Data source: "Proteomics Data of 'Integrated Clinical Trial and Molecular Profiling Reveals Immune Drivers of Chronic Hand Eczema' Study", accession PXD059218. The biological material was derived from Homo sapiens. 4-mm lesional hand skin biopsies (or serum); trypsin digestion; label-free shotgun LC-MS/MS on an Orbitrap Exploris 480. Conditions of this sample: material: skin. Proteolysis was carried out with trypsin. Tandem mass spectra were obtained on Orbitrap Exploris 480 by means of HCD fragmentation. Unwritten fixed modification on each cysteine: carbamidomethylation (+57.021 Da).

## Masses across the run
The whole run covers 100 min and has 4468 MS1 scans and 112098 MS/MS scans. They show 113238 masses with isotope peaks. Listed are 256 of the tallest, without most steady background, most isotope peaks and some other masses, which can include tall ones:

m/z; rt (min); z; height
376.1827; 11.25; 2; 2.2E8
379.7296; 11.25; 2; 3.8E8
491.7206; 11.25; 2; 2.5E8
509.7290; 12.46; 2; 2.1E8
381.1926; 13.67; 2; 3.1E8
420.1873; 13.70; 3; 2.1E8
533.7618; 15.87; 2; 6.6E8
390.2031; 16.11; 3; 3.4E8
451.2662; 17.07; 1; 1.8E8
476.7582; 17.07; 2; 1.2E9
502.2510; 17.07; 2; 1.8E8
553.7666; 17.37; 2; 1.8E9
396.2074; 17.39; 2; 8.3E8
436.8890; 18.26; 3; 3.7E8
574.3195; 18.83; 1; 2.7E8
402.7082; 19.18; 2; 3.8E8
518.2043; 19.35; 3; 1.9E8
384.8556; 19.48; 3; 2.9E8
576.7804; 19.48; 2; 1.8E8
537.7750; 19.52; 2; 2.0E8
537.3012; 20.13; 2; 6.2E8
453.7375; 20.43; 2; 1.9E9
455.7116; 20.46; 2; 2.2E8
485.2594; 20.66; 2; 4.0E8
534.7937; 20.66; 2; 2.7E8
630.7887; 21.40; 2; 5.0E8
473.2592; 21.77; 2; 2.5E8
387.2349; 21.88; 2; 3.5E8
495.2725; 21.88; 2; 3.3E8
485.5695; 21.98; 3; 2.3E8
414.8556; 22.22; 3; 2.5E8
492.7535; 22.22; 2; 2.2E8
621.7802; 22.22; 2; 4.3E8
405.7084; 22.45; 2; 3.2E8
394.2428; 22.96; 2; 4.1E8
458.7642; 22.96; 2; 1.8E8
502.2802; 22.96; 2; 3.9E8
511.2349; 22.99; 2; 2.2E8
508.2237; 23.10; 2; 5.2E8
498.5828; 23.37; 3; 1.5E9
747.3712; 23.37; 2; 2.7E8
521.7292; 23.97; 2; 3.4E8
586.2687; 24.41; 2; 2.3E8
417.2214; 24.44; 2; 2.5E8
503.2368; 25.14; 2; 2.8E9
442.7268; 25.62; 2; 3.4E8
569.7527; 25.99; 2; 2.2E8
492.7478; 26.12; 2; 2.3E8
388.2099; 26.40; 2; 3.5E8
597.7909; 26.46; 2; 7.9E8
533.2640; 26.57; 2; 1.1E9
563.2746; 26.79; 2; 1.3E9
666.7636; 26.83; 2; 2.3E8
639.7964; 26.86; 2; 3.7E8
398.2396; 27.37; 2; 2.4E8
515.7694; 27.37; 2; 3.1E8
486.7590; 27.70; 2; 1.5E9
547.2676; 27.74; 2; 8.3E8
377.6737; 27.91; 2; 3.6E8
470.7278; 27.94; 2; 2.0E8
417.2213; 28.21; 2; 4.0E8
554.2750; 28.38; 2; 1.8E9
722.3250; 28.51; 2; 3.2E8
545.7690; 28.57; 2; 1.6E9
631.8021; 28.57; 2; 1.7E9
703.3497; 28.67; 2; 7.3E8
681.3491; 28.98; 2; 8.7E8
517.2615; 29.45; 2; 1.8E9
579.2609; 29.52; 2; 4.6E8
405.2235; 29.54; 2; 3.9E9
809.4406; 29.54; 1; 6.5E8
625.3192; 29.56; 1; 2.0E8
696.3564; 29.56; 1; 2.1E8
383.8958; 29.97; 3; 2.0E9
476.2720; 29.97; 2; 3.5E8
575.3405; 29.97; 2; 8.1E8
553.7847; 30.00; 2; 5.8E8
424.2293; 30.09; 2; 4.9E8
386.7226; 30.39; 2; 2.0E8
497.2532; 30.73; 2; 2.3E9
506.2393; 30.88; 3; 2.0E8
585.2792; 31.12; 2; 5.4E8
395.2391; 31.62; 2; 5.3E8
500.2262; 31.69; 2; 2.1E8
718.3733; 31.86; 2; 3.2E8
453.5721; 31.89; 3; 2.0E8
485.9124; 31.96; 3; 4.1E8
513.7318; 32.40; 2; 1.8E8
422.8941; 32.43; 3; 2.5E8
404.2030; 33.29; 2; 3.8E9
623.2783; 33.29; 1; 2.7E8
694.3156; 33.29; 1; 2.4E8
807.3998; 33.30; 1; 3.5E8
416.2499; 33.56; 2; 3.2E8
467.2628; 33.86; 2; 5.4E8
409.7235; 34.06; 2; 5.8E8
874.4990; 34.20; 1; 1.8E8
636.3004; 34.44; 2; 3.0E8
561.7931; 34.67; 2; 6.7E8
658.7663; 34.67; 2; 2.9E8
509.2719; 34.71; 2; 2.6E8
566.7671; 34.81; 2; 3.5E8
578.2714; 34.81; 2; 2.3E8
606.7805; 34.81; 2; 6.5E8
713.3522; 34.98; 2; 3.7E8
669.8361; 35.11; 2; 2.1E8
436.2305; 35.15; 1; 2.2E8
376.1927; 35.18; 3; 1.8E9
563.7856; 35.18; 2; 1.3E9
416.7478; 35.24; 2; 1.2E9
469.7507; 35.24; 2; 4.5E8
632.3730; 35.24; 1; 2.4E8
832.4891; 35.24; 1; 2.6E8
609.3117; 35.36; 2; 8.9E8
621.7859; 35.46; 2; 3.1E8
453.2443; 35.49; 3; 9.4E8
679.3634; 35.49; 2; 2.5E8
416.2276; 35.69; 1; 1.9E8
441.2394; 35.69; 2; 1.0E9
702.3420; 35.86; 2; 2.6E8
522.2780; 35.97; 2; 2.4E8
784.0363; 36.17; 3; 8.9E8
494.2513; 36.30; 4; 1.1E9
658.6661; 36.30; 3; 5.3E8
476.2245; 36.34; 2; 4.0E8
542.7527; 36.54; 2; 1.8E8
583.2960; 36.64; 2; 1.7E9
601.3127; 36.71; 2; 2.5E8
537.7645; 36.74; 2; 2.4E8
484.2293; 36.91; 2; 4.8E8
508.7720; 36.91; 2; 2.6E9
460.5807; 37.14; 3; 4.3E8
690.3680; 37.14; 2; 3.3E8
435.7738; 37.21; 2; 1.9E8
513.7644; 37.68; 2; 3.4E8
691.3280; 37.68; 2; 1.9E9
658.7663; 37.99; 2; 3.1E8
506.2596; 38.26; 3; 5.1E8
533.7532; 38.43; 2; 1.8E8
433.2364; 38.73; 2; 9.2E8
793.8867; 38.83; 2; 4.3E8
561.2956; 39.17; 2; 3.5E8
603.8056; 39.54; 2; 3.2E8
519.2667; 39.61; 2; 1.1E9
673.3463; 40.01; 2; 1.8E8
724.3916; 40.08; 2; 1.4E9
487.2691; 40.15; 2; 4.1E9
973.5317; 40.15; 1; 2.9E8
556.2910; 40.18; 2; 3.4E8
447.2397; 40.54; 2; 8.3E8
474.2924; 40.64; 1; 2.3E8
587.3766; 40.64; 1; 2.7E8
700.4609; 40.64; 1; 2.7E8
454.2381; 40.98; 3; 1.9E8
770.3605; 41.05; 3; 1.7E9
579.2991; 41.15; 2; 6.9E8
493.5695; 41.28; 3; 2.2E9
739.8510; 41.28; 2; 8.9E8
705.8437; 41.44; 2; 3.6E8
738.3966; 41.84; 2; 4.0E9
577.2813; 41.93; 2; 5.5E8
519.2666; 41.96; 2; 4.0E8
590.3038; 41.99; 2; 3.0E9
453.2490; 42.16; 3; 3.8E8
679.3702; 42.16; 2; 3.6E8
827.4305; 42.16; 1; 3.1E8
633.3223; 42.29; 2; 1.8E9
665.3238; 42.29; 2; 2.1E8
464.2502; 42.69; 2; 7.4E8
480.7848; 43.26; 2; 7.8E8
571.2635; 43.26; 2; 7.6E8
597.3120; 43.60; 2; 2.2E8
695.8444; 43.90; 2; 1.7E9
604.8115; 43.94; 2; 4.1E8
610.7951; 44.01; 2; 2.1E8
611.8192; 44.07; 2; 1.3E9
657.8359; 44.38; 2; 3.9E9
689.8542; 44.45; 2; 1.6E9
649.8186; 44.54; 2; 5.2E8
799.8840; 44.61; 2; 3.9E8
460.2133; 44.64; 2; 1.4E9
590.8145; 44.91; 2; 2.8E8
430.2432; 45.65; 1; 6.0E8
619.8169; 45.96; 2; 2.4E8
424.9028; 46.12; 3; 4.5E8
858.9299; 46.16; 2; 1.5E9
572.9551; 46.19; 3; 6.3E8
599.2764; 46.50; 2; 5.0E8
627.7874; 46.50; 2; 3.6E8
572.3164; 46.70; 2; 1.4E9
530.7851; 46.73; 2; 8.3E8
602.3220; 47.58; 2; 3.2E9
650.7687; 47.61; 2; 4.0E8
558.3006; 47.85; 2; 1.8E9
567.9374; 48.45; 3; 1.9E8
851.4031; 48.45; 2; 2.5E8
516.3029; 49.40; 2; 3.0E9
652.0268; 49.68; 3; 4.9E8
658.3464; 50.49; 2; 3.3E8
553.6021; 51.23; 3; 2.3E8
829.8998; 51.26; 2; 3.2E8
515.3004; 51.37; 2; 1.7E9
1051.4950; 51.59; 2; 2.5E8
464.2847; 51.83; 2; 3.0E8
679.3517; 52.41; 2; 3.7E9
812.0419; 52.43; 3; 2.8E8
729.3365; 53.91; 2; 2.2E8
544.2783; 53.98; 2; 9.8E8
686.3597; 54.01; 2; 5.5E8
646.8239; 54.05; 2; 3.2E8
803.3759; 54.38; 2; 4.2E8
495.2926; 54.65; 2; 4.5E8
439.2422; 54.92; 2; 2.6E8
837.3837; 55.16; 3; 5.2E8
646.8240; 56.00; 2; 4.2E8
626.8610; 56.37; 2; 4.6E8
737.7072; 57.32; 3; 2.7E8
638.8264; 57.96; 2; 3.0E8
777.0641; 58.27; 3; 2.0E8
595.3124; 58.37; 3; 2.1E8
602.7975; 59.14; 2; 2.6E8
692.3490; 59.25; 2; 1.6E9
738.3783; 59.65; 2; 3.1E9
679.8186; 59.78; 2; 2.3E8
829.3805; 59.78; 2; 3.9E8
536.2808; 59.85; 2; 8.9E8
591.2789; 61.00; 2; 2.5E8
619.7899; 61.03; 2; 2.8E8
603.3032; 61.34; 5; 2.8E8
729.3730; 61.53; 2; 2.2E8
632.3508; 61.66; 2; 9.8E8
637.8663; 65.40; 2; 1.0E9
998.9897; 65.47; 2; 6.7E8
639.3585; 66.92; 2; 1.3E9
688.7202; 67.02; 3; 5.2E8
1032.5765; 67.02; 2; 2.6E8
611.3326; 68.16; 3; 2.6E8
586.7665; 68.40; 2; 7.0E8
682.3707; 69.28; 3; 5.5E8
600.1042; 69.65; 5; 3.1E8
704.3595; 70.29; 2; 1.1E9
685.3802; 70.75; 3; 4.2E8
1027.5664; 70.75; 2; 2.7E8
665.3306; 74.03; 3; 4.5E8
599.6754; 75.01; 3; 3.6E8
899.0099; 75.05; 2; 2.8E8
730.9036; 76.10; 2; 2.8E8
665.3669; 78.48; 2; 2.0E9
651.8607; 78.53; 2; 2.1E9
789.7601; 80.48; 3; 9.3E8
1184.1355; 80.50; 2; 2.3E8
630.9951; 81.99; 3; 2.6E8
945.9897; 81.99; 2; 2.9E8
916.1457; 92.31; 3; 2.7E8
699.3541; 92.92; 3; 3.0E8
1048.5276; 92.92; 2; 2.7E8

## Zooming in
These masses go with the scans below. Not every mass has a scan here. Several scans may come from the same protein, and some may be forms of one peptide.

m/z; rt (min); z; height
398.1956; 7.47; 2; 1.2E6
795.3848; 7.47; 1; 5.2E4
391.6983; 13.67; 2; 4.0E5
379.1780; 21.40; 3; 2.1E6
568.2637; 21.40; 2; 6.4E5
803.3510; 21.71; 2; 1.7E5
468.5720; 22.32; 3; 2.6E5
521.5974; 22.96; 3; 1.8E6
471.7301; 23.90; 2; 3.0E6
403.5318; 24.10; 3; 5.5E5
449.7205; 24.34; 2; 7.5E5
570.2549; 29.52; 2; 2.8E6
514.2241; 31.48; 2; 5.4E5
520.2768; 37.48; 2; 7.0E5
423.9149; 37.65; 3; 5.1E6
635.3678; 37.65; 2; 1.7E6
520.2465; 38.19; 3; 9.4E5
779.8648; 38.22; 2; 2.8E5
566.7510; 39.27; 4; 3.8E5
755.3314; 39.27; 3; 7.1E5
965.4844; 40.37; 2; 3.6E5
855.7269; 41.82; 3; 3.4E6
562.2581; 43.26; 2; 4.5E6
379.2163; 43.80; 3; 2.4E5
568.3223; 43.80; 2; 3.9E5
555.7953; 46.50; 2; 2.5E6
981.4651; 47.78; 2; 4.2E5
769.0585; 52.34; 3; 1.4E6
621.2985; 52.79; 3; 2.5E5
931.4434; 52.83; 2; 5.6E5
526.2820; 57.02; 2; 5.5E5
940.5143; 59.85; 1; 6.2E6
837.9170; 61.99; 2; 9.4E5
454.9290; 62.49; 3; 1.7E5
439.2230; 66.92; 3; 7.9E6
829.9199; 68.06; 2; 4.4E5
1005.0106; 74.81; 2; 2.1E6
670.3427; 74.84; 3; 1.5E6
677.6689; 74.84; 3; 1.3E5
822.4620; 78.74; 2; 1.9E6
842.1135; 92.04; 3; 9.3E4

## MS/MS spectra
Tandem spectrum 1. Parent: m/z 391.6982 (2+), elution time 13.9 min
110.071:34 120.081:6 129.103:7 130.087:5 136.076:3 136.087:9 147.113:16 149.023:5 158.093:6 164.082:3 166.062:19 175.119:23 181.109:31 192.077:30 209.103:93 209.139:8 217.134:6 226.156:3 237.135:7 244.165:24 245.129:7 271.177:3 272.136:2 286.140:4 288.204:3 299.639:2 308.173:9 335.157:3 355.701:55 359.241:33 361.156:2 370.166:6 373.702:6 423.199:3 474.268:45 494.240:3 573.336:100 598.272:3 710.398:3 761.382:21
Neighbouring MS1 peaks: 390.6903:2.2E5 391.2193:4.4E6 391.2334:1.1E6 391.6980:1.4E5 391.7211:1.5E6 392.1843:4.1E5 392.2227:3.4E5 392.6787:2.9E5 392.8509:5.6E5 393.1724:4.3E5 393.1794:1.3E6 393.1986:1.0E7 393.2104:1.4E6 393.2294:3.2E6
Putative peptide: HVDAQGR
Assignment confidence: doubtful
Close rivals: AVHDDPK via the M+1 peak [doubtful]
From: Ubiquitin-conjugating enzyme E2 variant 3 (UEVLD, Q8IX04), if the peptide is right
Peak assignments, taking the likeliest candidate:
110.071  immonium H
158.093  y1-NH3
175.119  y1
209.139  a2
237.135  b2
423.199  b4

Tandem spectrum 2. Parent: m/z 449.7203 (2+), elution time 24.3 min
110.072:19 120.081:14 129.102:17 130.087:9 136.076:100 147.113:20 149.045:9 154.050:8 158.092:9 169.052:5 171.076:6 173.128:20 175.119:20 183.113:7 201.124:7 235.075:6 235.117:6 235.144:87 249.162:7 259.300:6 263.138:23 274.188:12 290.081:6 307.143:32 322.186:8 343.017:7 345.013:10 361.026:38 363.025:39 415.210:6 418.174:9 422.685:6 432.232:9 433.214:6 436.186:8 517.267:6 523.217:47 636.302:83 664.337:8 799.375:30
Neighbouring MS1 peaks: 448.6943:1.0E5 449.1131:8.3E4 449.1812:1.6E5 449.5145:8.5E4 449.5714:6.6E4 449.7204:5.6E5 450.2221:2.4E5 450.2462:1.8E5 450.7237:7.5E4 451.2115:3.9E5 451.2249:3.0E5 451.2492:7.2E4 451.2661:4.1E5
Putative peptide: VYLSECK
Assignment confidence: confident
From: Plasminogen (PLG, P00747)
Peak assignments:
129.102  y1-H2O
130.087  y1-NH3
136.076  immonium Y
147.113  y1
173.128  int LS-CO
183.113  int LS-H2O
201.124  int LS
235.144  a2
263.138  b2
290.081  int EC
307.143  y2
418.174  y3-H2O
436.186  y3
523.217  y4
636.302  y5

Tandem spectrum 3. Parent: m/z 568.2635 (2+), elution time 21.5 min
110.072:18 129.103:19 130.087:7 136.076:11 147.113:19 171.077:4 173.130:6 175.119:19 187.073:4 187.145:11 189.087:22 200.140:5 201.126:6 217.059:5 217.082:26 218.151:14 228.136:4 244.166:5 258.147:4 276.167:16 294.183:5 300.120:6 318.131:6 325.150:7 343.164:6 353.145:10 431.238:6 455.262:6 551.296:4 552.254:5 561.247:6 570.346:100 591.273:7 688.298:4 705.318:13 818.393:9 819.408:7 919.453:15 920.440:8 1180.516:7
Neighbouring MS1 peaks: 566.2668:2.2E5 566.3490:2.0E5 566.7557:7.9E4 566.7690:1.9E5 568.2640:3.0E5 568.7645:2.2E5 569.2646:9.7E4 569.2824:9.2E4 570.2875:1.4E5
Putative peptide: SETINCHFK
Assignment confidence: confident
From: Serpin B7 (SERPINB7, O75635)
Peak assignments:
110.072  immonium H
129.103  y1-H2O
130.087  y1-NH3
147.113  y1
189.087  a2
217.082  b2
294.183  y2
300.120  b3-H2O
318.131  b3
431.238  y3
591.273  y4
688.298  y5-NH3
705.318  y5
818.393  y6
919.453  y7

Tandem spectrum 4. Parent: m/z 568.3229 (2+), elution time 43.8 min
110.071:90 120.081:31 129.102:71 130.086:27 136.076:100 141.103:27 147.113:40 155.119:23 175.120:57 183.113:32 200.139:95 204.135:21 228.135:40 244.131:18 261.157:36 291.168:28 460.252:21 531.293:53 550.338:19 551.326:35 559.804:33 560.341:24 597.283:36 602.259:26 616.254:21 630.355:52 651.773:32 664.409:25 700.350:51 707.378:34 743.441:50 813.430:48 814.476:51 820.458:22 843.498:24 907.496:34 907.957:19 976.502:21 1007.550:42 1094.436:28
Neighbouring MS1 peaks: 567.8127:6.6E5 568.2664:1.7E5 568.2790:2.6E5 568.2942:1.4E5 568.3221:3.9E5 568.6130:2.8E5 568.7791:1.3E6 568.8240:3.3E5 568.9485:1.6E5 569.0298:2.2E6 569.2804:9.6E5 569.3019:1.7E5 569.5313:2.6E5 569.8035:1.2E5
Putative peptide: KDDIILFSGK
Assignment confidence: confident
From: Serpin B7 (SERPINB7, O75635)
Peak assignments:
120.081  immonium F
129.102  y1-H2O
130.086  y1-NH3
147.113  y1
204.135  y2
244.131  b2
291.168  y3
551.326  y5
559.804  parent-NH3^2+
664.409  y6
1007.550  y9

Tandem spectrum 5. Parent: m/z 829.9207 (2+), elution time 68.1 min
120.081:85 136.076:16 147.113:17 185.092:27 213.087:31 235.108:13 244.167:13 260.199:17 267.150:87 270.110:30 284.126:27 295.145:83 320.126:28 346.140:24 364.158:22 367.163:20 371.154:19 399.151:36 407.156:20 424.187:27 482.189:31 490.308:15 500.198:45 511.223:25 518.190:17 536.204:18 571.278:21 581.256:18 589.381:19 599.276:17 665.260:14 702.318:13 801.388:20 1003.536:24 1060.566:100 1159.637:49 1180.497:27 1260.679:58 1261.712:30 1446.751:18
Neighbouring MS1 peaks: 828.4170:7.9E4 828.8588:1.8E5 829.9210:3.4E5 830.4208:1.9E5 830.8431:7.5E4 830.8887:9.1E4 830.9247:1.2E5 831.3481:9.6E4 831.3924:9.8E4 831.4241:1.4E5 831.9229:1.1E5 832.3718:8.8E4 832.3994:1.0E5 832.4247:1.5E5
Putative peptide: DPGETVGGDEIVMVIK
Assignment confidence: confident
From: Caspase-14 (CASP14, P31944)
Peak assignments:
147.113  y1
185.092  a2
213.087  b2
260.199  y2
270.110  b3
284.126  int PGE
371.154  a4
399.151  b4
482.189  b5-H2O
490.308  y4
500.198  b5
581.256  b6-H2O
589.381  y5
599.276  b6
1003.536  y9
1060.566  y10
1159.637  y11
1260.679  y12
1446.751  y14

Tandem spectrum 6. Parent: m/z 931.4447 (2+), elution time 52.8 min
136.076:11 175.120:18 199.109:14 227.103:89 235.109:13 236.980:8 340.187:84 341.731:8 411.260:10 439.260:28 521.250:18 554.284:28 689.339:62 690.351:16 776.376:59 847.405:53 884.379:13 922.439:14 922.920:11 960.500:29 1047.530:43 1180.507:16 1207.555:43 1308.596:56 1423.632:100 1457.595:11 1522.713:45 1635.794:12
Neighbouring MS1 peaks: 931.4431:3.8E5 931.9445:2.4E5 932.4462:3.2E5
Putative peptide: PEIVDTCSLASPASVCR
Assignment confidence: confident
From: Leukotriene A-4 hydrolase (LTA4H, P09960)
Peak assignments:
175.120  y1
199.109  a2
227.103  b2
340.187  b3
411.260  a4
439.260  b4
521.250  y4
554.284  b5
689.339  y6
776.376  y7
847.405  y8
884.379  b8-H2O
922.439  parent-H2O^2+
922.920  parent-NH3^2+
960.500  y9
1047.530  y10
1207.555  y11
1308.596  y12
1423.632  y13
1522.713  y14
1635.794  y15

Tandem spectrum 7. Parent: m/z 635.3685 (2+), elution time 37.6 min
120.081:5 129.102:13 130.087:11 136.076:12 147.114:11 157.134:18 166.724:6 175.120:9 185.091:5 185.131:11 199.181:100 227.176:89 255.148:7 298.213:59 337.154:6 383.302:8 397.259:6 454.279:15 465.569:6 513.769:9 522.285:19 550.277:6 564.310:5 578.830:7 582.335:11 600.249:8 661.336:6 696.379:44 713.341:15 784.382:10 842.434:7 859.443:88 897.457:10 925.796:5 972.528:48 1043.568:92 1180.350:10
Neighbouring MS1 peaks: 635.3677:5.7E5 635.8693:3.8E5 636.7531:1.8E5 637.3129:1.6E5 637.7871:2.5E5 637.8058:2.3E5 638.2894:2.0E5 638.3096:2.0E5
Putative peptide: LLALYNQGHIK
Assignment confidence: confident
From: Synaptic vesicle membrane protein VAT-1 homolog (VAT1, Q99536)
Peak assignments:
129.102  y1-H2O
130.087  y1-NH3
136.076  immonium Y
147.114  y1
157.134  int LA-CO
185.131  int LA
199.181  a2
227.176  b2
298.213  b3
397.259  y3
454.279  y4
513.769  y9-NH3^2+
522.285  y9^2+
578.830  y10^2+
582.335  y5
696.379  y6
859.443  y7
972.528  y8
1043.568  y9

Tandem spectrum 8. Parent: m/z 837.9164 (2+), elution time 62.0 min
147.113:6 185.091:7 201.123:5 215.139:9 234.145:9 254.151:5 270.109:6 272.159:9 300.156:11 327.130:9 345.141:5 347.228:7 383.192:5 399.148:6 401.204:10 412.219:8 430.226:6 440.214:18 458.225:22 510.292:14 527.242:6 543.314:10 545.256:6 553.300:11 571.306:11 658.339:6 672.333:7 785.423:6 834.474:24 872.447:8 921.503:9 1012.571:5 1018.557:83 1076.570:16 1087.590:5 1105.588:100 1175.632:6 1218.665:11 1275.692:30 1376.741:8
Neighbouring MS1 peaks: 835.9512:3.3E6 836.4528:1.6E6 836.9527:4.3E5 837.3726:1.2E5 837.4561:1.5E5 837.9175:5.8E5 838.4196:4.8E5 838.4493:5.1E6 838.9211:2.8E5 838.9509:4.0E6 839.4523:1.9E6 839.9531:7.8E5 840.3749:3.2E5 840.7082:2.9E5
Compared with scan 5, this peptide measures about 15.99 Da heavier. The peaks in common include scan 5's b3, b4 and y1. Shifted by that mass: that scan's y10 to 1076.570, y11 to 1175.632.
Putative peptide: DPGETVGGDEIVM(ox)VIK
Assignment confidence: fairly confident
From: Caspase-14 (CASP14, P31944)
Peak assignments:
147.113  y1
185.091  a2
270.109  b3
399.148  b4
1012.571  y10-CH4SO
1076.570  y10
1175.632  y11
Likely also present: ADLTGISPSPNLYLSK (2+, m/z 838.45): y2 234.145, b3 300.156, y3 347.228, b4 401.204, b5 458.225, y4 510.292, b6 571.306, b7 658.339, y7 834.474, y8 921.503, y9 1018.557, y10 1105.588, y12 1275.692, y13 1376.741

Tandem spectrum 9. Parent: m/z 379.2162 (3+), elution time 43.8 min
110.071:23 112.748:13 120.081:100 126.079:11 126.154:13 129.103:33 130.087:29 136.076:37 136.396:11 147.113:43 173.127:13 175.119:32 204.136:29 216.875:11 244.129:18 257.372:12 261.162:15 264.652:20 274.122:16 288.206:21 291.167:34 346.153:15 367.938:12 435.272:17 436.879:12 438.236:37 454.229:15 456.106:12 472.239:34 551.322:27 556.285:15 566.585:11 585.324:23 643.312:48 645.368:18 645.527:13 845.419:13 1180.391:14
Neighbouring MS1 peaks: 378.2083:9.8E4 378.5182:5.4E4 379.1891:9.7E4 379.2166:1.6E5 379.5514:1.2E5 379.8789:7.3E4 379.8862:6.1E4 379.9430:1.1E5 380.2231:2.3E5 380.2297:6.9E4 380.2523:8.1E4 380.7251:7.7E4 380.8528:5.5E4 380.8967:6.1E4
Same neutral mass as scan 4, in a different charge state and at about the same time. The peaks in common include that scan's b2, y1, y2, y3 and y5.
Putative peptide: KDDIILFSGK
Assignment confidence: confident
From: Serpin B7 (SERPINB7, O75635)
Peak assignments:
120.081  immonium F
129.103  y1-H2O
130.087  y1-NH3
147.113  y1
204.136  y2
244.129  b2
261.162  int LF
291.167  y3
438.236  y4
454.229  b4-H2O
472.239  b4
551.322  y5
585.324  b5

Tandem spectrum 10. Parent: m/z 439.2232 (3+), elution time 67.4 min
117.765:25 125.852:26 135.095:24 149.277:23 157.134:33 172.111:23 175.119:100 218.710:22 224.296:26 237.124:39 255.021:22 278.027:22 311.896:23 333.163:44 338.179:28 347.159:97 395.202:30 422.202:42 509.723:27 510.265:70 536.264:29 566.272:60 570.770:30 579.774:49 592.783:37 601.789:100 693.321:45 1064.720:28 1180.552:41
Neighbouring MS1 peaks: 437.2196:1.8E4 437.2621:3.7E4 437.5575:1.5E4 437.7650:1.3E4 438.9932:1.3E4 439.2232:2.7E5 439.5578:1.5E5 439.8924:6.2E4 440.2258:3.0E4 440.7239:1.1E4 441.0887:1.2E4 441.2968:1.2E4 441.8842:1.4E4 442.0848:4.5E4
Putative peptide: LALDIEIATYR with a calcium ion in place of two protons (+37.947 Da); the site is not settled
Assignment confidence: tentative
Close rivals: LALDLEIATYR plus a calcium ion in place of two protons (+37.947 Da), site not determined [tentative]
From: Keratin, type II cytoskeletal 1 (KRT1, P04264) (or a close relative)
Peak assignments, taking the likeliest candidate:
157.134  a2
175.119  y1
338.179  y2
422.202  y3-NH3
509.723  y8^2+
510.265  y4
566.272  y9^2+
592.783  y10-H2O^2+
601.789  y10^2+
693.321  b6

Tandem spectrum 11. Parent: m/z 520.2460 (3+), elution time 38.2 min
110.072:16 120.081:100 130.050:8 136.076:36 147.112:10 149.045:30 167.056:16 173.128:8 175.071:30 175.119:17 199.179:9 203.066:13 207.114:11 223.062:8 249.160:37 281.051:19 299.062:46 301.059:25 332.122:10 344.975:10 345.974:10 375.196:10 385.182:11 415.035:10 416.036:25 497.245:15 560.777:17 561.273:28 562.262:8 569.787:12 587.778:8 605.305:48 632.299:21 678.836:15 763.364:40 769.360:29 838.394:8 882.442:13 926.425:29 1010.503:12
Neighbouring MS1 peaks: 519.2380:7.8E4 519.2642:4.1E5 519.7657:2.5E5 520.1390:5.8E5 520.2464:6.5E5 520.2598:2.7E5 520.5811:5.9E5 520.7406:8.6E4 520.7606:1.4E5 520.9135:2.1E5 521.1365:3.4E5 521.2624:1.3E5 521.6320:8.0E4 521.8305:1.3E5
Putative peptide: DSFAQQLHQEAER
Assignment confidence: confident
From: Protein FAM83H (FAM83H, Q6ZRV2)
Peak assignments:
110.072  immonium H
120.081  immonium F
175.071  a2
175.119  y1
203.066  b2
332.122  b3-H2O
375.196  y3
385.182  y6^2+
497.245  y8-NH3^2+
560.777  y9-H2O^2+
561.273  y9-NH3^2+
569.787  y9^2+
605.305  y10^2+
632.299  y5
678.836  y11^2+
769.360  y6
882.442  y7
1010.503  y8

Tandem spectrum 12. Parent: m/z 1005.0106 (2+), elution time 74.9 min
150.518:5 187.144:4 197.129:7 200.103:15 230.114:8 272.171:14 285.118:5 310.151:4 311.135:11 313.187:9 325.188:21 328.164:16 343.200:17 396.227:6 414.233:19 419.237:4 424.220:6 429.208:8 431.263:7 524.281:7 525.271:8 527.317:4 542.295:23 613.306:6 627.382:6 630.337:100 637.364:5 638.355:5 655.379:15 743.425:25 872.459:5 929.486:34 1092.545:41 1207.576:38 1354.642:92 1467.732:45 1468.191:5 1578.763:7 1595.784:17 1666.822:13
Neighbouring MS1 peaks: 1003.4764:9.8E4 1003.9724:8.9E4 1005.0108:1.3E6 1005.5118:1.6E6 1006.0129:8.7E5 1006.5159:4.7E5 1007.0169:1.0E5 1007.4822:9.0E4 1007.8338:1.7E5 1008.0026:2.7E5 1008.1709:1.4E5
Putative peptide: LTQAQIFDYGEIPNFPR
Assignment confidence: confident
From: Purine nucleoside phosphorylase (PNP, P00491)
Peak assignments:
187.144  a2
197.129  b2-H2O
200.103  int QA
230.114  int TQ
272.171  y2
313.187  int AQI
325.188  b3-H2O
328.164  int QAQ
343.200  b3
396.227  b4-H2O
414.233  b4
419.237  y3
429.208  int TQAQ
524.281  b5-H2O
525.271  b5-NH3
542.295  b5
613.306  y5-NH3
627.382  a6
630.337  y5
637.364  b6-H2O
638.355  b6-NH3
655.379  b6
743.425  y6
872.459  y7
929.486  y8
1092.545  y9
1207.576  y10
1354.642  y11
1467.732  y12
1578.763  y13-NH3
1595.784  y13
1666.822  y14

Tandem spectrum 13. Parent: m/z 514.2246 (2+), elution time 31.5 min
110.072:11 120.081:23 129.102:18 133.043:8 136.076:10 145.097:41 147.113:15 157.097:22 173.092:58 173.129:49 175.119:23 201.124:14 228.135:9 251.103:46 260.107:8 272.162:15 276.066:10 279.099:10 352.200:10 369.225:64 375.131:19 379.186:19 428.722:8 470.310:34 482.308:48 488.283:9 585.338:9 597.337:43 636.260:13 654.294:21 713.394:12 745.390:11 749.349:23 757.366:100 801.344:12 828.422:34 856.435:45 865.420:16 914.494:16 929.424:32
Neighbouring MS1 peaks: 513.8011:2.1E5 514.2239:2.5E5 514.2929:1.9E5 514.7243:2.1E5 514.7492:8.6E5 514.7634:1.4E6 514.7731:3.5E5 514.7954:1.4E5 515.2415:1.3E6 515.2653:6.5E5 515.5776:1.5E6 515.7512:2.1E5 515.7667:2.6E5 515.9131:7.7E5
Putative peptide: DYIECAEK
Assignment confidence: fairly confident
From: Serpin B7 (SERPINB7, O75635)
Peak assignments:
129.102  y1-H2O
133.043  immonium C(cam)
136.076  immonium Y
147.113  y1
251.103  a2
279.099  b2
636.260  y5
749.349  y6
Likely also present: TAVCDIPPR (2+, m/z 514.76): b2 173.092, y1 175.119, b3 272.162, y3 369.225, y4 482.308, y5 597.337, y6 757.366, y7 856.435

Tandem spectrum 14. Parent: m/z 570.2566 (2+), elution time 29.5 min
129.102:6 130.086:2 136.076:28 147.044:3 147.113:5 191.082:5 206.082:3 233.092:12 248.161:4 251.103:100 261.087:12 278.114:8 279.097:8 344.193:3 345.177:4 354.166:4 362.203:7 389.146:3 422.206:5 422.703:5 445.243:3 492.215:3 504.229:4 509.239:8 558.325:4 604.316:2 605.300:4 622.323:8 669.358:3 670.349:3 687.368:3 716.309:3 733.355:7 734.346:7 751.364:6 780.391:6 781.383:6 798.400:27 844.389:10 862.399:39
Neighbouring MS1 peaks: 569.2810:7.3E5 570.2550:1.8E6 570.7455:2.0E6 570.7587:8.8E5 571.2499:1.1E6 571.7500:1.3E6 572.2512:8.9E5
Putative peptide: D(-h2o)YQELM(ox)NTK
Assignment confidence: fairly confident
From: Keratin, type II cytoskeletal 1 (KRT1, P04264) (or a close relative)
Peak assignments:
129.102  y1-H2O
130.086  y1-NH3
136.076  immonium Y
147.113  y1
233.092  a2
248.161  y2
261.087  b2
344.193  y3-H2O
345.177  y3-NH3
362.203  y3
389.146  b3
445.243  y4-CH4SO
492.215  y4-NH3
509.239  y4
558.325  y5-CH4SO
604.316  y5-H2O
605.300  y5-NH3
622.323  y5
687.368  y6-CH4SO
733.355  y6-H2O
734.346  y6-NH3
751.364  y6
862.399  y7-NH3

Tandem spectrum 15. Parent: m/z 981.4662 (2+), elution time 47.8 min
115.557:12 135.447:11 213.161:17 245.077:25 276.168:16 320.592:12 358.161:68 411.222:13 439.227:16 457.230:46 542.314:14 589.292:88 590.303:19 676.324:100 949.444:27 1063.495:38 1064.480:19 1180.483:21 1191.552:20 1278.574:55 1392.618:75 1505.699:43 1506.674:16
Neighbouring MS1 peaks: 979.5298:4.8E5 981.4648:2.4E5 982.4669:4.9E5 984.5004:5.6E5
Putative peptide: EDIVLNSQNCISPSETR
Assignment confidence: confident
From: Uridylate-specific endoribonuclease (ENDOU, P21128)
Peak assignments:
213.161  int IV
245.077  b2
276.168  y2
358.161  b3
457.230  b4
589.292  y5
676.324  y6
949.444  y8
1063.495  y9
1191.552  y10
1278.574  y11
1392.618  y12
1505.699  y13

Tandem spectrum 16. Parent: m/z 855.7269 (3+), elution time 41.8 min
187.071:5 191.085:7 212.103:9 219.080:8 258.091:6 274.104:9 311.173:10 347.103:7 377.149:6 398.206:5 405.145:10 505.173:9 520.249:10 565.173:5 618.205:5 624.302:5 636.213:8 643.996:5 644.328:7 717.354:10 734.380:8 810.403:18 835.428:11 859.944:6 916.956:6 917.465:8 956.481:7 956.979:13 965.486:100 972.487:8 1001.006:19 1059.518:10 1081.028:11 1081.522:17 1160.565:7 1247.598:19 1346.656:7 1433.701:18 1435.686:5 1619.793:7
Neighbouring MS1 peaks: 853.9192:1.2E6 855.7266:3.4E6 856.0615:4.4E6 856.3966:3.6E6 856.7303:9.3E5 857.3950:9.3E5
Putative peptide: MSGECAPNVSVSVSTSHTTISGGGSR
Assignment confidence: confident
From: Keratin, type II cytoskeletal 1 (KRT1, P04264) (or a close relative)
Peak assignments:
187.071  int GE
191.085  a2
212.103  int PN
219.080  b2
258.091  b3-H2O
274.104  int SGE
311.173  int PNV
347.103  int GEC
377.149  a4
398.206  int PNVS
405.145  b4
520.249  y6
565.173  b5
618.205  b6-H2O
624.302  y13^2+
636.213  b6
717.354  y15^2+
734.380  y8
810.403  y17^2+
835.428  y9
859.944  y18^2+
916.956  y19^2+
917.465  y19^2+ isotope
956.481  y20-H2O^2+
956.979  y20-NH3^2+
965.486  y20^2+
972.487  y10
1001.006  y21^2+
1059.518  y11
1081.028  y22^2+
1081.522  y22^2+ isotope
1160.565  y12
1247.598  y13
1346.656  y14
1433.701  y15
1619.793  y17

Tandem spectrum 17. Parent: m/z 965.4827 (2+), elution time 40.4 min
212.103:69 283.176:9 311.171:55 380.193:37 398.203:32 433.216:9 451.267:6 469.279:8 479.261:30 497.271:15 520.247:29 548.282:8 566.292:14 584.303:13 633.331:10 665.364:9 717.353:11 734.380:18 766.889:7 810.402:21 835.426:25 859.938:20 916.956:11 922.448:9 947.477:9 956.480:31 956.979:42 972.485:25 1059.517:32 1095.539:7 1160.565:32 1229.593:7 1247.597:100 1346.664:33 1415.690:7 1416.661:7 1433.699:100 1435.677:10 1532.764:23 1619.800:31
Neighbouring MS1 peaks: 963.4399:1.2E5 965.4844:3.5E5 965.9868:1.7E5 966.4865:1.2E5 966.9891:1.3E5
Against scan 16, the neutral mass is about 635.21 Da lighter. The peaks in common include scan 16's y13, y14, y15, y15^2+, y17, y17^2+, y18^2+ and y19^2+.
Putative peptide: PNVSVSVSTSHTTISGGGSR
Assignment confidence: confident
From: Keratin, type II cytoskeletal 1 (KRT1, P04264) (or a close relative)
Peak assignments:
212.103  b2
283.176  a3
311.171  b3
380.193  b4-H2O
398.203  b4
433.216  y5
469.279  a5
479.261  b5-H2O
497.271  b5
520.247  y6
566.292  b6-H2O
584.303  b6
633.331  y7
665.364  b7-H2O
717.353  y15^2+
734.380  y8
766.889  y16^2+
810.402  y17^2+
835.426  y9
859.938  y18^2+
916.956  y19^2+
956.480  parent-H2O^2+
956.979  parent-NH3^2+
972.485  y10
1059.517  y11
1095.539  b11
1160.565  y12
1229.593  y13-H2O
1247.597  y13
1346.664  y14
1415.690  y15-H2O
1416.661  y15-NH3
1433.699  y15
1532.764  y16
1619.800  y17

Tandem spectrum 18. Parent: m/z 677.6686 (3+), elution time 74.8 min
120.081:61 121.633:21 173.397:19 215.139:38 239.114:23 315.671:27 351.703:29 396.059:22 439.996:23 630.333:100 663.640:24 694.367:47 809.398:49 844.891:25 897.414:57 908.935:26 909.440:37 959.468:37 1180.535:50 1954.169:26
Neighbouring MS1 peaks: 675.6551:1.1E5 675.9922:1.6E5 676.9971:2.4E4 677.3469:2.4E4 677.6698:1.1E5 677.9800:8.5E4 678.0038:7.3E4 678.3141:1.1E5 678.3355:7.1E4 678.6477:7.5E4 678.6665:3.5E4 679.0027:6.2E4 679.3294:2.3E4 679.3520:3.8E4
Putative peptide: LTQAQIFDYGEIPNFPR plus a sodium ion in place of a proton (+21.982 Da), site not determined
Assignment confidence: tentative
From: Purine nucleoside phosphorylase (PNP, P00491), if the peptide is right
Peak assignments:
120.081  immonium F
215.139  b2
315.671  y5^2+
630.333  y5
809.398  y13^2+
844.891  y14^2+
908.935  y15^2+
909.440  y15^2+ isotope
959.468  y16^2+

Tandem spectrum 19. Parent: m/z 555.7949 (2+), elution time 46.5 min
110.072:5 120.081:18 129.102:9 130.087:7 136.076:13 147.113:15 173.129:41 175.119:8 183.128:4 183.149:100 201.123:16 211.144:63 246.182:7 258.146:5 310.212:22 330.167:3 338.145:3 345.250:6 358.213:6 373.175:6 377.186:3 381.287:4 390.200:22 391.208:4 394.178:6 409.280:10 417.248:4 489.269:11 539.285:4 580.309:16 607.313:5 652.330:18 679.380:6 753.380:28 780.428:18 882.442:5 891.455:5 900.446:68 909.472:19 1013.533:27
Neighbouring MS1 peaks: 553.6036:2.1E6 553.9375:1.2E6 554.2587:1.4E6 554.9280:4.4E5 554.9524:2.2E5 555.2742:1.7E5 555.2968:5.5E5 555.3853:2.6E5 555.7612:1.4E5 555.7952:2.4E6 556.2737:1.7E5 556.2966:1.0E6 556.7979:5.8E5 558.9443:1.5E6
Putative peptide: PLFTYVNEK
Assignment confidence: confident
From: Uridylate-specific endoribonuclease (ENDOU, P21128)
Peak assignments:
120.081  immonium F
129.102  y1-H2O
130.087  y1-NH3
136.076  immonium Y
147.113  y1
183.149  a2
211.144  b2
258.146  y2-H2O
358.213  b3
373.175  y3-NH3
390.200  y3
489.269  y4
652.330  y5
753.380  y6
882.442  y7-H2O
900.446  y7
1013.533  y8

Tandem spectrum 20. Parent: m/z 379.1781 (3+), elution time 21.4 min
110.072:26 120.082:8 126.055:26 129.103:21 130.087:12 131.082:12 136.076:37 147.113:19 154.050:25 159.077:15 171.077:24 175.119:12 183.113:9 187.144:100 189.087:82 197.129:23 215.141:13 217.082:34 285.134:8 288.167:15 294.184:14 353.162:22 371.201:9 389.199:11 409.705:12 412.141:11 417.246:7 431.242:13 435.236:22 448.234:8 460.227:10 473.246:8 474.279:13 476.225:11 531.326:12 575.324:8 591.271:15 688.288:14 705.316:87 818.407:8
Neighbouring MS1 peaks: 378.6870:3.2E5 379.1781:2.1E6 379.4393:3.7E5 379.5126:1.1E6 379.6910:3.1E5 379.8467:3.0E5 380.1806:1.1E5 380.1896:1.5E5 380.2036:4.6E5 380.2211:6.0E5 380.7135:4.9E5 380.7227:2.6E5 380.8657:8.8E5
Same neutral mass as scan 3, in a different charge state and at about the same time. The peaks in common include scan 3's b2, y1, y2, y3, y4, y5 and y6.
Putative peptide: SETINCHFK
Assignment confidence: confident
From: Serpin B7 (SERPINB7, O75635)
Peak assignments:
110.072  immonium H
120.082  immonium F
129.103  y1-H2O
130.087  y1-NH3
147.113  y1
187.144  int TI-CO
189.087  a2
197.129  int TI-H2O
215.141  int TI
217.082  b2
285.134  int HF
294.184  y2
353.162  y5^2+
409.705  y6^2+
412.141  int NCH
431.242  y3
460.227  y7^2+
591.271  y4
688.288  y5-NH3
705.316  y5
818.407  y6

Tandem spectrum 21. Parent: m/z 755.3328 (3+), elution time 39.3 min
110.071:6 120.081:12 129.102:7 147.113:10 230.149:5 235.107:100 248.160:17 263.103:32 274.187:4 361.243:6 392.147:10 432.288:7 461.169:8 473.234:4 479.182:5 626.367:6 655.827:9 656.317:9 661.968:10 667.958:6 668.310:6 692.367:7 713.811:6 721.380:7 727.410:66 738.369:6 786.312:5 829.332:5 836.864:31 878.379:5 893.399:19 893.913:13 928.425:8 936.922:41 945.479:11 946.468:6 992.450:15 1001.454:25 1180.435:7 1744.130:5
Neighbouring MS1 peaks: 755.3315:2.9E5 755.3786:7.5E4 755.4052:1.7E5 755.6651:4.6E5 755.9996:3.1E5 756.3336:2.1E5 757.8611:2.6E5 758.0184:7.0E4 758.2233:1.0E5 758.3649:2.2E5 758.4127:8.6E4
Putative peptide: DFESLCSDHEVSHSSDAITK
Assignment confidence: confident
From: Uridylate-specific endoribonuclease (ENDOU, P21128)
Peak assignments:
110.071  immonium H
120.081  immonium F
129.102  y1-H2O
147.113  y1
230.149  y2-H2O
235.107  a2
248.160  y2
263.103  b2
361.243  y3
392.147  b3
432.288  y4
461.169  b4-H2O
473.234  y9^2+
479.182  b4
655.827  y12^2+
721.380  y7
836.864  y15^2+
893.399  y16^2+
928.425  y9-NH3
936.922  y17^2+
945.479  y9
992.450  y18-H2O^2+
1001.454  y18^2+

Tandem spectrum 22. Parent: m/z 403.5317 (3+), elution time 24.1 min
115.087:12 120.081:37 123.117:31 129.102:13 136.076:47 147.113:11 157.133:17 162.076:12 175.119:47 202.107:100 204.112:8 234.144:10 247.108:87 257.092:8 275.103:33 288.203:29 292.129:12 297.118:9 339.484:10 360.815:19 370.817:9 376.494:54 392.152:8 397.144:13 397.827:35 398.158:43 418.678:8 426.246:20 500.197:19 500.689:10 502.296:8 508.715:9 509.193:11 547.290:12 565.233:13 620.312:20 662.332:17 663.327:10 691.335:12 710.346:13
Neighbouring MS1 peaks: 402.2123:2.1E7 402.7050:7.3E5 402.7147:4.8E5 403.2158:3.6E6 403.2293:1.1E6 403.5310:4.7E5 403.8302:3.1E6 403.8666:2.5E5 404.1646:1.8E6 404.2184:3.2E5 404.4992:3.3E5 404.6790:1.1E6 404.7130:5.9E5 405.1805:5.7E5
Putative peptide: HGSDPAFAPGPR
Assignment confidence: fairly confident
From: Protein FAM83H (FAM83H, Q6ZRV2)
Peak assignments:
120.081  immonium F
175.119  y1
397.144  b4
426.246  y4
565.233  b6

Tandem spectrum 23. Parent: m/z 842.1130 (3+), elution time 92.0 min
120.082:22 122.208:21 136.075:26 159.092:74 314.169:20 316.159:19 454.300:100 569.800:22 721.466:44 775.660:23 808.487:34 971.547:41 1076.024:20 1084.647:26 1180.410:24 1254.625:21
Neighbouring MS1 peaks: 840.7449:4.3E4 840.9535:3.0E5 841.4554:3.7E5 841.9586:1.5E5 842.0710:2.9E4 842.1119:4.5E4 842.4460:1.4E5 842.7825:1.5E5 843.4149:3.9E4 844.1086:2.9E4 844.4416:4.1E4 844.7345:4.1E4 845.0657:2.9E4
Putative peptide: VDVLNQVDWNAWLYSPGLPPIK
Assignment confidence: fairly confident
From: Leukotriene A-4 hydrolase (LTA4H, P09960)
Peak assignments:
136.075  immonium Y
159.092  immonium W
314.169  b3
454.300  y4
721.466  y7
808.487  y8
971.547  y9
1084.647  y10
1254.625  b11

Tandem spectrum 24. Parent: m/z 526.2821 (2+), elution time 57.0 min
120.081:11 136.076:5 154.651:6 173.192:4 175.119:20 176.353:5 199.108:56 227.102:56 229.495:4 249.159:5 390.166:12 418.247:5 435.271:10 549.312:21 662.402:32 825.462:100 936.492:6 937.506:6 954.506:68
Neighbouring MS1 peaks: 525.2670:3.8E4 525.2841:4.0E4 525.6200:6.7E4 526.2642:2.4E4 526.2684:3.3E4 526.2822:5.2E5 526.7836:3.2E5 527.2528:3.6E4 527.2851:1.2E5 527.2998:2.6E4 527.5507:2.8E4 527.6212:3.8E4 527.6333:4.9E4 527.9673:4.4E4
Putative peptide: PEYLNFIR
Assignment confidence: confident
From: Heat shock protein HSP 90-beta (HSP90AB1, P08238) (or a close relative)
Peak assignments:
120.081  immonium F
136.076  immonium Y
175.119  y1
199.108  a2
227.102  b2
390.166  b3
418.247  y3-NH3
435.271  y3
549.312  y4
662.402  y5
825.462  y6
936.492  y7-H2O
954.506  y7

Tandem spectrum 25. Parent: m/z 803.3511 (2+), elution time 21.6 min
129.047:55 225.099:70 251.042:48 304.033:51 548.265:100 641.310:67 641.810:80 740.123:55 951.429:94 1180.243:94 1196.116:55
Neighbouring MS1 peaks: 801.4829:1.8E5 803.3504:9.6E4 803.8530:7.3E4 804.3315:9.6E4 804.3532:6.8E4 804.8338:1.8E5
Putative peptide: QQQQQDCEEKER
Assignment confidence: tentative
From: Rab GTPase-binding effector protein 2 (RABEP2, Q9H5N1), if the peptide is right
Peak assignments:
641.310  b5

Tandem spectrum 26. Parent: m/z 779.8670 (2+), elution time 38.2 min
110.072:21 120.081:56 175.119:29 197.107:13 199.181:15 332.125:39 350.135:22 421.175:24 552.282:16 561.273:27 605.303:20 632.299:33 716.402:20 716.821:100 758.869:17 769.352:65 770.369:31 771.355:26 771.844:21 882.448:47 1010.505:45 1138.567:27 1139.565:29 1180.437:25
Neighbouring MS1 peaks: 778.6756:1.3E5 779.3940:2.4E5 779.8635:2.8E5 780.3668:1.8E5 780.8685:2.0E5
The same neutral mass as scan 11, in a different charge state and at about the same time. Recurring here: scan 11's y1, y5, y6, y7, y8 and y10^2+.
Putative peptide: DSFAQQLHQEAER
Assignment confidence: confident
From: Protein FAM83H (FAM83H, Q6ZRV2)
Peak assignments:
110.072  immonium H
120.081  immonium F
175.119  y1
332.125  b3-H2O
350.135  b3
421.175  b4
561.273  y9-NH3^2+
605.303  y10^2+
632.299  y5
769.352  y6
771.355  parent-NH3^2+
882.448  y7
1010.505  y8
1138.567  y9
1139.565  y9 isotope

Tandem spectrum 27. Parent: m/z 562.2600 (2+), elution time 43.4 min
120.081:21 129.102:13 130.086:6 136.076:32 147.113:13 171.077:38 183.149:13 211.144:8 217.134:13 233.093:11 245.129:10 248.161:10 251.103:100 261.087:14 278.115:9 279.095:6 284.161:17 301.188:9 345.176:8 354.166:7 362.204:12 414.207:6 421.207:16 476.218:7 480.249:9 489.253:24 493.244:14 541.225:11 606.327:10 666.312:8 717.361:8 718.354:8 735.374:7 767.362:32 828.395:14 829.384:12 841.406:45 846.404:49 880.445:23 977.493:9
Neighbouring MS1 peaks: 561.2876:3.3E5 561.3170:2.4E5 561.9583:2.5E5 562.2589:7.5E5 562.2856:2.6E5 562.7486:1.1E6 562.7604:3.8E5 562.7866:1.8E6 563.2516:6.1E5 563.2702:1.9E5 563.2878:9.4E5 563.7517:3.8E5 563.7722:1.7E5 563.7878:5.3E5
Relative to scan 14, this peptide measures about 15.99 Da lighter. Recurring here: scan 14's b2, y1, y2 and y3. Shifted by that mass: scan 14's y4 to 493.244, y5 to 606.327, y6 to 735.374.
Putative peptide: D(-h2o)YQELMNTK
Assignment confidence: fairly confident
From: Keratin, type II cytoskeletal 1 (KRT1, P04264) (or a close relative)
Peak assignments:
129.102  y1-H2O
130.086  y1-NH3
136.076  immonium Y
147.113  y1
233.093  a2
248.161  y2
261.087  b2
345.176  y3-NH3
362.204  y3
476.218  y4-NH3
493.244  y4
606.327  y5
717.361  y6-H2O
735.374  y6
846.404  y7-NH3

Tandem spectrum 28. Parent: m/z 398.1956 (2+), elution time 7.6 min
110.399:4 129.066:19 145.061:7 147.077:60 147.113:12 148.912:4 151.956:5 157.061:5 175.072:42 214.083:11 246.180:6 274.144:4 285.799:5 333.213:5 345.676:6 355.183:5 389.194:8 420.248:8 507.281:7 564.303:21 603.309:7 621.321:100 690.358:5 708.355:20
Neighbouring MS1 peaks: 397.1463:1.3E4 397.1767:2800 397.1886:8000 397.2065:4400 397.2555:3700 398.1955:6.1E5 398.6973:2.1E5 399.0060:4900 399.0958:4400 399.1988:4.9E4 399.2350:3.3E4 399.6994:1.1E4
Putative peptide: SSGGSSSVK
Assignment confidence: confident
From: Keratin, type II cytoskeletal 1 (KRT1, P04264) (or a close relative)
Peak assignments:
145.061  int SG
147.077  a2
147.113  y1
157.061  b2-H2O
175.072  b2
214.083  b3-H2O
246.180  y2
274.144  y6-NH3^2+
333.213  y3
345.676  y8-H2O^2+
389.194  parent-H2O^2+
420.248  y4
507.281  y5
564.303  y6
603.309  y7-H2O
621.321  y7
708.355  y8

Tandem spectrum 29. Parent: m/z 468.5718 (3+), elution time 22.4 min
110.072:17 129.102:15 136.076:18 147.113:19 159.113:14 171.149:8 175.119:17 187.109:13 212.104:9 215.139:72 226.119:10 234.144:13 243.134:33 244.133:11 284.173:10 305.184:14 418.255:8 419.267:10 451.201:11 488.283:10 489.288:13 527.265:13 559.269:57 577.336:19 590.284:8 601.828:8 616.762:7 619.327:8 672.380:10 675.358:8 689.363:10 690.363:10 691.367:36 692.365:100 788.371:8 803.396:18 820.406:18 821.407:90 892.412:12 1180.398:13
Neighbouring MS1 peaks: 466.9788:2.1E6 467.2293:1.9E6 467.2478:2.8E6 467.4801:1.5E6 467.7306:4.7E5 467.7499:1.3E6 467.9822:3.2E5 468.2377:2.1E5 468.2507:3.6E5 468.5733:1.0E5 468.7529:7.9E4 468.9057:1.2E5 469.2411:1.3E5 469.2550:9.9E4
Putative peptide: no peptide assigned

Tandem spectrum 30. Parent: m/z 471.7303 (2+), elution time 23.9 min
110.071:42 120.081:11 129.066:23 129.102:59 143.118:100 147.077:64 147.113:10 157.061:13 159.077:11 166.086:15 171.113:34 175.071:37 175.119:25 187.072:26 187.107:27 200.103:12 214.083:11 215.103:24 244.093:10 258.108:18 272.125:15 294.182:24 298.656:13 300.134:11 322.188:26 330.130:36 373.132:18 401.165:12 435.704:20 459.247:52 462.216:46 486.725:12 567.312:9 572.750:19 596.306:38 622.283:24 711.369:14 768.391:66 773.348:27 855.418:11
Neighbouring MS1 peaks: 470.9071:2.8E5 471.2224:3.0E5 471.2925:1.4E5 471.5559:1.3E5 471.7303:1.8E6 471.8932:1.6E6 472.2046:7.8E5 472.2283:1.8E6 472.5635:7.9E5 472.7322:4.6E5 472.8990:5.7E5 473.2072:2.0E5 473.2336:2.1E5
Against scan 28, this peptide measures about 147.07 Da heavier. Recurring here: that scan's b2. Shifted by that mass: that scan's y1 to 294.182 (y2 here), y4 to 567.312 (y5 here), y6 to 711.369 (y7 here), y7 to 768.391 (y8 here), y8 to 855.418 (y9 here).
Putative peptide: SSGGSSSVKF
Assignment confidence: confident
From: Keratin, type II cytoskeletal 1 (KRT1, P04264) (or a close relative)
Peak assignments:
120.081  immonium F
147.077  a2
157.061  b2-H2O
166.086  y1
175.071  b2
214.083  b3-H2O
294.182  y2
567.312  y5
711.369  y7
768.391  y8
855.418  y9

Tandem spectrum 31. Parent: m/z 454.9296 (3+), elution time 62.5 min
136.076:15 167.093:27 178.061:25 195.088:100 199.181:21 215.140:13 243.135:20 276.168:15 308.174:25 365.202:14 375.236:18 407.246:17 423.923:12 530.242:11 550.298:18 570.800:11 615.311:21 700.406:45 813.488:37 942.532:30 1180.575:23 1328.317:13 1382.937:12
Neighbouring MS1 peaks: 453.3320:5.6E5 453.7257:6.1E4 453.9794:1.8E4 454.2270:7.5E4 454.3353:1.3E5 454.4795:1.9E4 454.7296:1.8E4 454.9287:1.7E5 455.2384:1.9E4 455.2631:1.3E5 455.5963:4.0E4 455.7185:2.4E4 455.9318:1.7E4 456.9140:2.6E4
Putative peptide: GHILELLT(-h2o)EVTR
Assignment confidence: tentative
Close rivals: GHILELLTE(-h2o)VTR [doubtful]
From: Caspase-14 (CASP14, P31944)
Peak assignments, taking the likeliest candidate:
167.093  a2
195.088  b2
215.140  int LE-CO
243.135  int LE
276.168  y2
308.174  b3
375.236  y3
407.246  y7^2+
550.298  b5
700.406  y6
813.488  y7
942.532  y8

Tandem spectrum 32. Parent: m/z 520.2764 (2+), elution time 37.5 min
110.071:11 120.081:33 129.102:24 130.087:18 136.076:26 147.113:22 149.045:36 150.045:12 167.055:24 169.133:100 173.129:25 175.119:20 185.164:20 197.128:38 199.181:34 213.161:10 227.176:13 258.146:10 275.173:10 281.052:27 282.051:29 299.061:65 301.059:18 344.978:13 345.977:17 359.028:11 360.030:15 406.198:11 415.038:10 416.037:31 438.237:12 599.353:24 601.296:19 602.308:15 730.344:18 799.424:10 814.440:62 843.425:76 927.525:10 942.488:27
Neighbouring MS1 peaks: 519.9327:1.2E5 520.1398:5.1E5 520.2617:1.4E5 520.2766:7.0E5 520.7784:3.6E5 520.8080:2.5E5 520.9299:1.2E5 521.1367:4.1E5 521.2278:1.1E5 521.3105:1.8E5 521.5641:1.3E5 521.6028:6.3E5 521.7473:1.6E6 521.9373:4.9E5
Putative peptide: PVLEYYQK
Assignment confidence: confident
From: GTP:AMP phosphotransferase AK3, mitochondrial (AK3, Q9UIJ7)
Peak assignments:
129.102  y1-H2O
130.087  y1-NH3
136.076  immonium Y
147.113  y1
169.133  a2
197.128  b2
258.146  y2-NH3
275.173  y2
406.198  int LEY
438.237  y3
601.296  y4
602.308  b5
730.344  y5
843.425  y6
942.488  y7

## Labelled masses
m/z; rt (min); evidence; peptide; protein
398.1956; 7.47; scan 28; SSGGSSSVK; KRT1 (or a close relative)
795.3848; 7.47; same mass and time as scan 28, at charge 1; SSGGSSSVK; KRT1 (or a close relative)
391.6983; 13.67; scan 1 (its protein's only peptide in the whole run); HVDAQGR (only a guess); UEVLD, if the peptide is right (rests on one peptide)
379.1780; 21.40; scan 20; SETINCHFK; SERPINB7
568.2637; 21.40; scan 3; SETINCHFK; SERPINB7
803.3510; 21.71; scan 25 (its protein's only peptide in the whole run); QQQQQDCEEKER (uncertain); RABEP2, if the peptide is right (rests on one peptide)
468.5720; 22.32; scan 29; no label; -
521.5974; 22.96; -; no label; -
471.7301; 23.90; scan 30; SSGGSSSVKF; KRT1 (or a close relative)
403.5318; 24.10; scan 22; HGSDPAFAPGPR; FAM83H
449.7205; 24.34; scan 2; VYLSECK; PLG
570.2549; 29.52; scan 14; D(-h2o)YQELM(ox)NTK; KRT1 (or a close relative)
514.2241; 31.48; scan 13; DYIECAEK; SERPINB7
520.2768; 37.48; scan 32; PVLEYYQK; AK3
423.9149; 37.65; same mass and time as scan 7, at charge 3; LLALYNQGHIK; VAT1
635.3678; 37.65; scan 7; LLALYNQGHIK; VAT1
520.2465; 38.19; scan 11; DSFAQQLHQEAER; FAM83H
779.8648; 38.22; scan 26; DSFAQQLHQEAER; FAM83H
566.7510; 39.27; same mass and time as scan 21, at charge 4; DFESLCSDHEVSHSSDAITK; ENDOU
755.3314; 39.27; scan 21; DFESLCSDHEVSHSSDAITK; ENDOU
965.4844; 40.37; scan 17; PNVSVSVSTSHTTISGGGSR; KRT1 (or a close relative)
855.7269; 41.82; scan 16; MSGECAPNVSVSVSTSHTTISGGGSR; KRT1 (or a close relative)
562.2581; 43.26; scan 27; D(-h2o)YQELMNTK; KRT1 (or a close relative)
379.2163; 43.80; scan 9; KDDIILFSGK; SERPINB7
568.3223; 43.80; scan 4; KDDIILFSGK; SERPINB7
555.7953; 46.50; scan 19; PLFTYVNEK; ENDOU
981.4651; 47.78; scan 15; EDIVLNSQNCISPSETR; ENDOU
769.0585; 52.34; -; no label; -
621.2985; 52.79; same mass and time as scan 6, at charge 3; PEIVDTCSLASPASVCR; LTA4H
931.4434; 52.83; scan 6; PEIVDTCSLASPASVCR; LTA4H
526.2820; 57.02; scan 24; PEYLNFIR; HSP90AB1 (or a close relative)
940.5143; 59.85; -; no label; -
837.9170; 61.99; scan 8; DPGETVGGDEIVM(ox)VIK; CASP14
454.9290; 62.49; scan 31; GHILELLT(-h2o)EVTR (site uncertain); CASP14
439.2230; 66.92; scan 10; LALDIEIATYR + a calcium ion in place of two protons (+37.947 Da) (site open) (I or L uncertain); KRT1 (or a close relative)
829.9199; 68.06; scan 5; DPGETVGGDEIVMVIK; CASP14
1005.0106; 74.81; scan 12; LTQAQIFDYGEIPNFPR; PNP
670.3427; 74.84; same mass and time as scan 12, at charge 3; LTQAQIFDYGEIPNFPR; PNP
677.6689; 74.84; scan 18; LTQAQIFDYGEIPNFPR with a sodium ion in place of a proton (+21.982 Da); the site is not settled (only a guess); PNP, if the peptide is right
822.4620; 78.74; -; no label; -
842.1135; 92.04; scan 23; VDVLNQVDWNAWLYSPGLPPIK; LTA4H

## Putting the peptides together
- Scans 3, 4, 9, 13 and 20: 3 peptides of Serpin B7 (SERPINB7, O75635). These scans cover residues 113-120, 188-196 and 367-376 of its 380 residues.
- Scans 5, 8 and 31: 2 peptides of Caspase-14 (CASP14, P31944). These scans cover residues 138-153 and 200-211 of its 242 residues.
- Scans 6 and 23: 2 peptides of Leukotriene A-4 hydrolase (LTA4H, P09960). These scans cover residues 2-18 and 437-458 of its 611 residues.
- Scans 10, 14, 16, 17, 27, 28 and 30: 6 peptides of Keratin, type II cytoskeletal 1 (KRT1, P04264). These scans cover residues 464-483, 493-518 and 625-634 of its 644 residues. 1 of the peptides could also come from a close relative.
- Scans 11, 22 and 26: 2 peptides of Protein FAM83H (FAM83H, Q6ZRV2). These scans cover residues 521-532 and 795-807 of its 1179 residues.
- Scans 15, 19 and 21: 3 peptides of Uridylate-specific endoribonuclease (ENDOU, P21128). These scans cover residues 119-138, 159-175 and 184-192 of its 410 residues.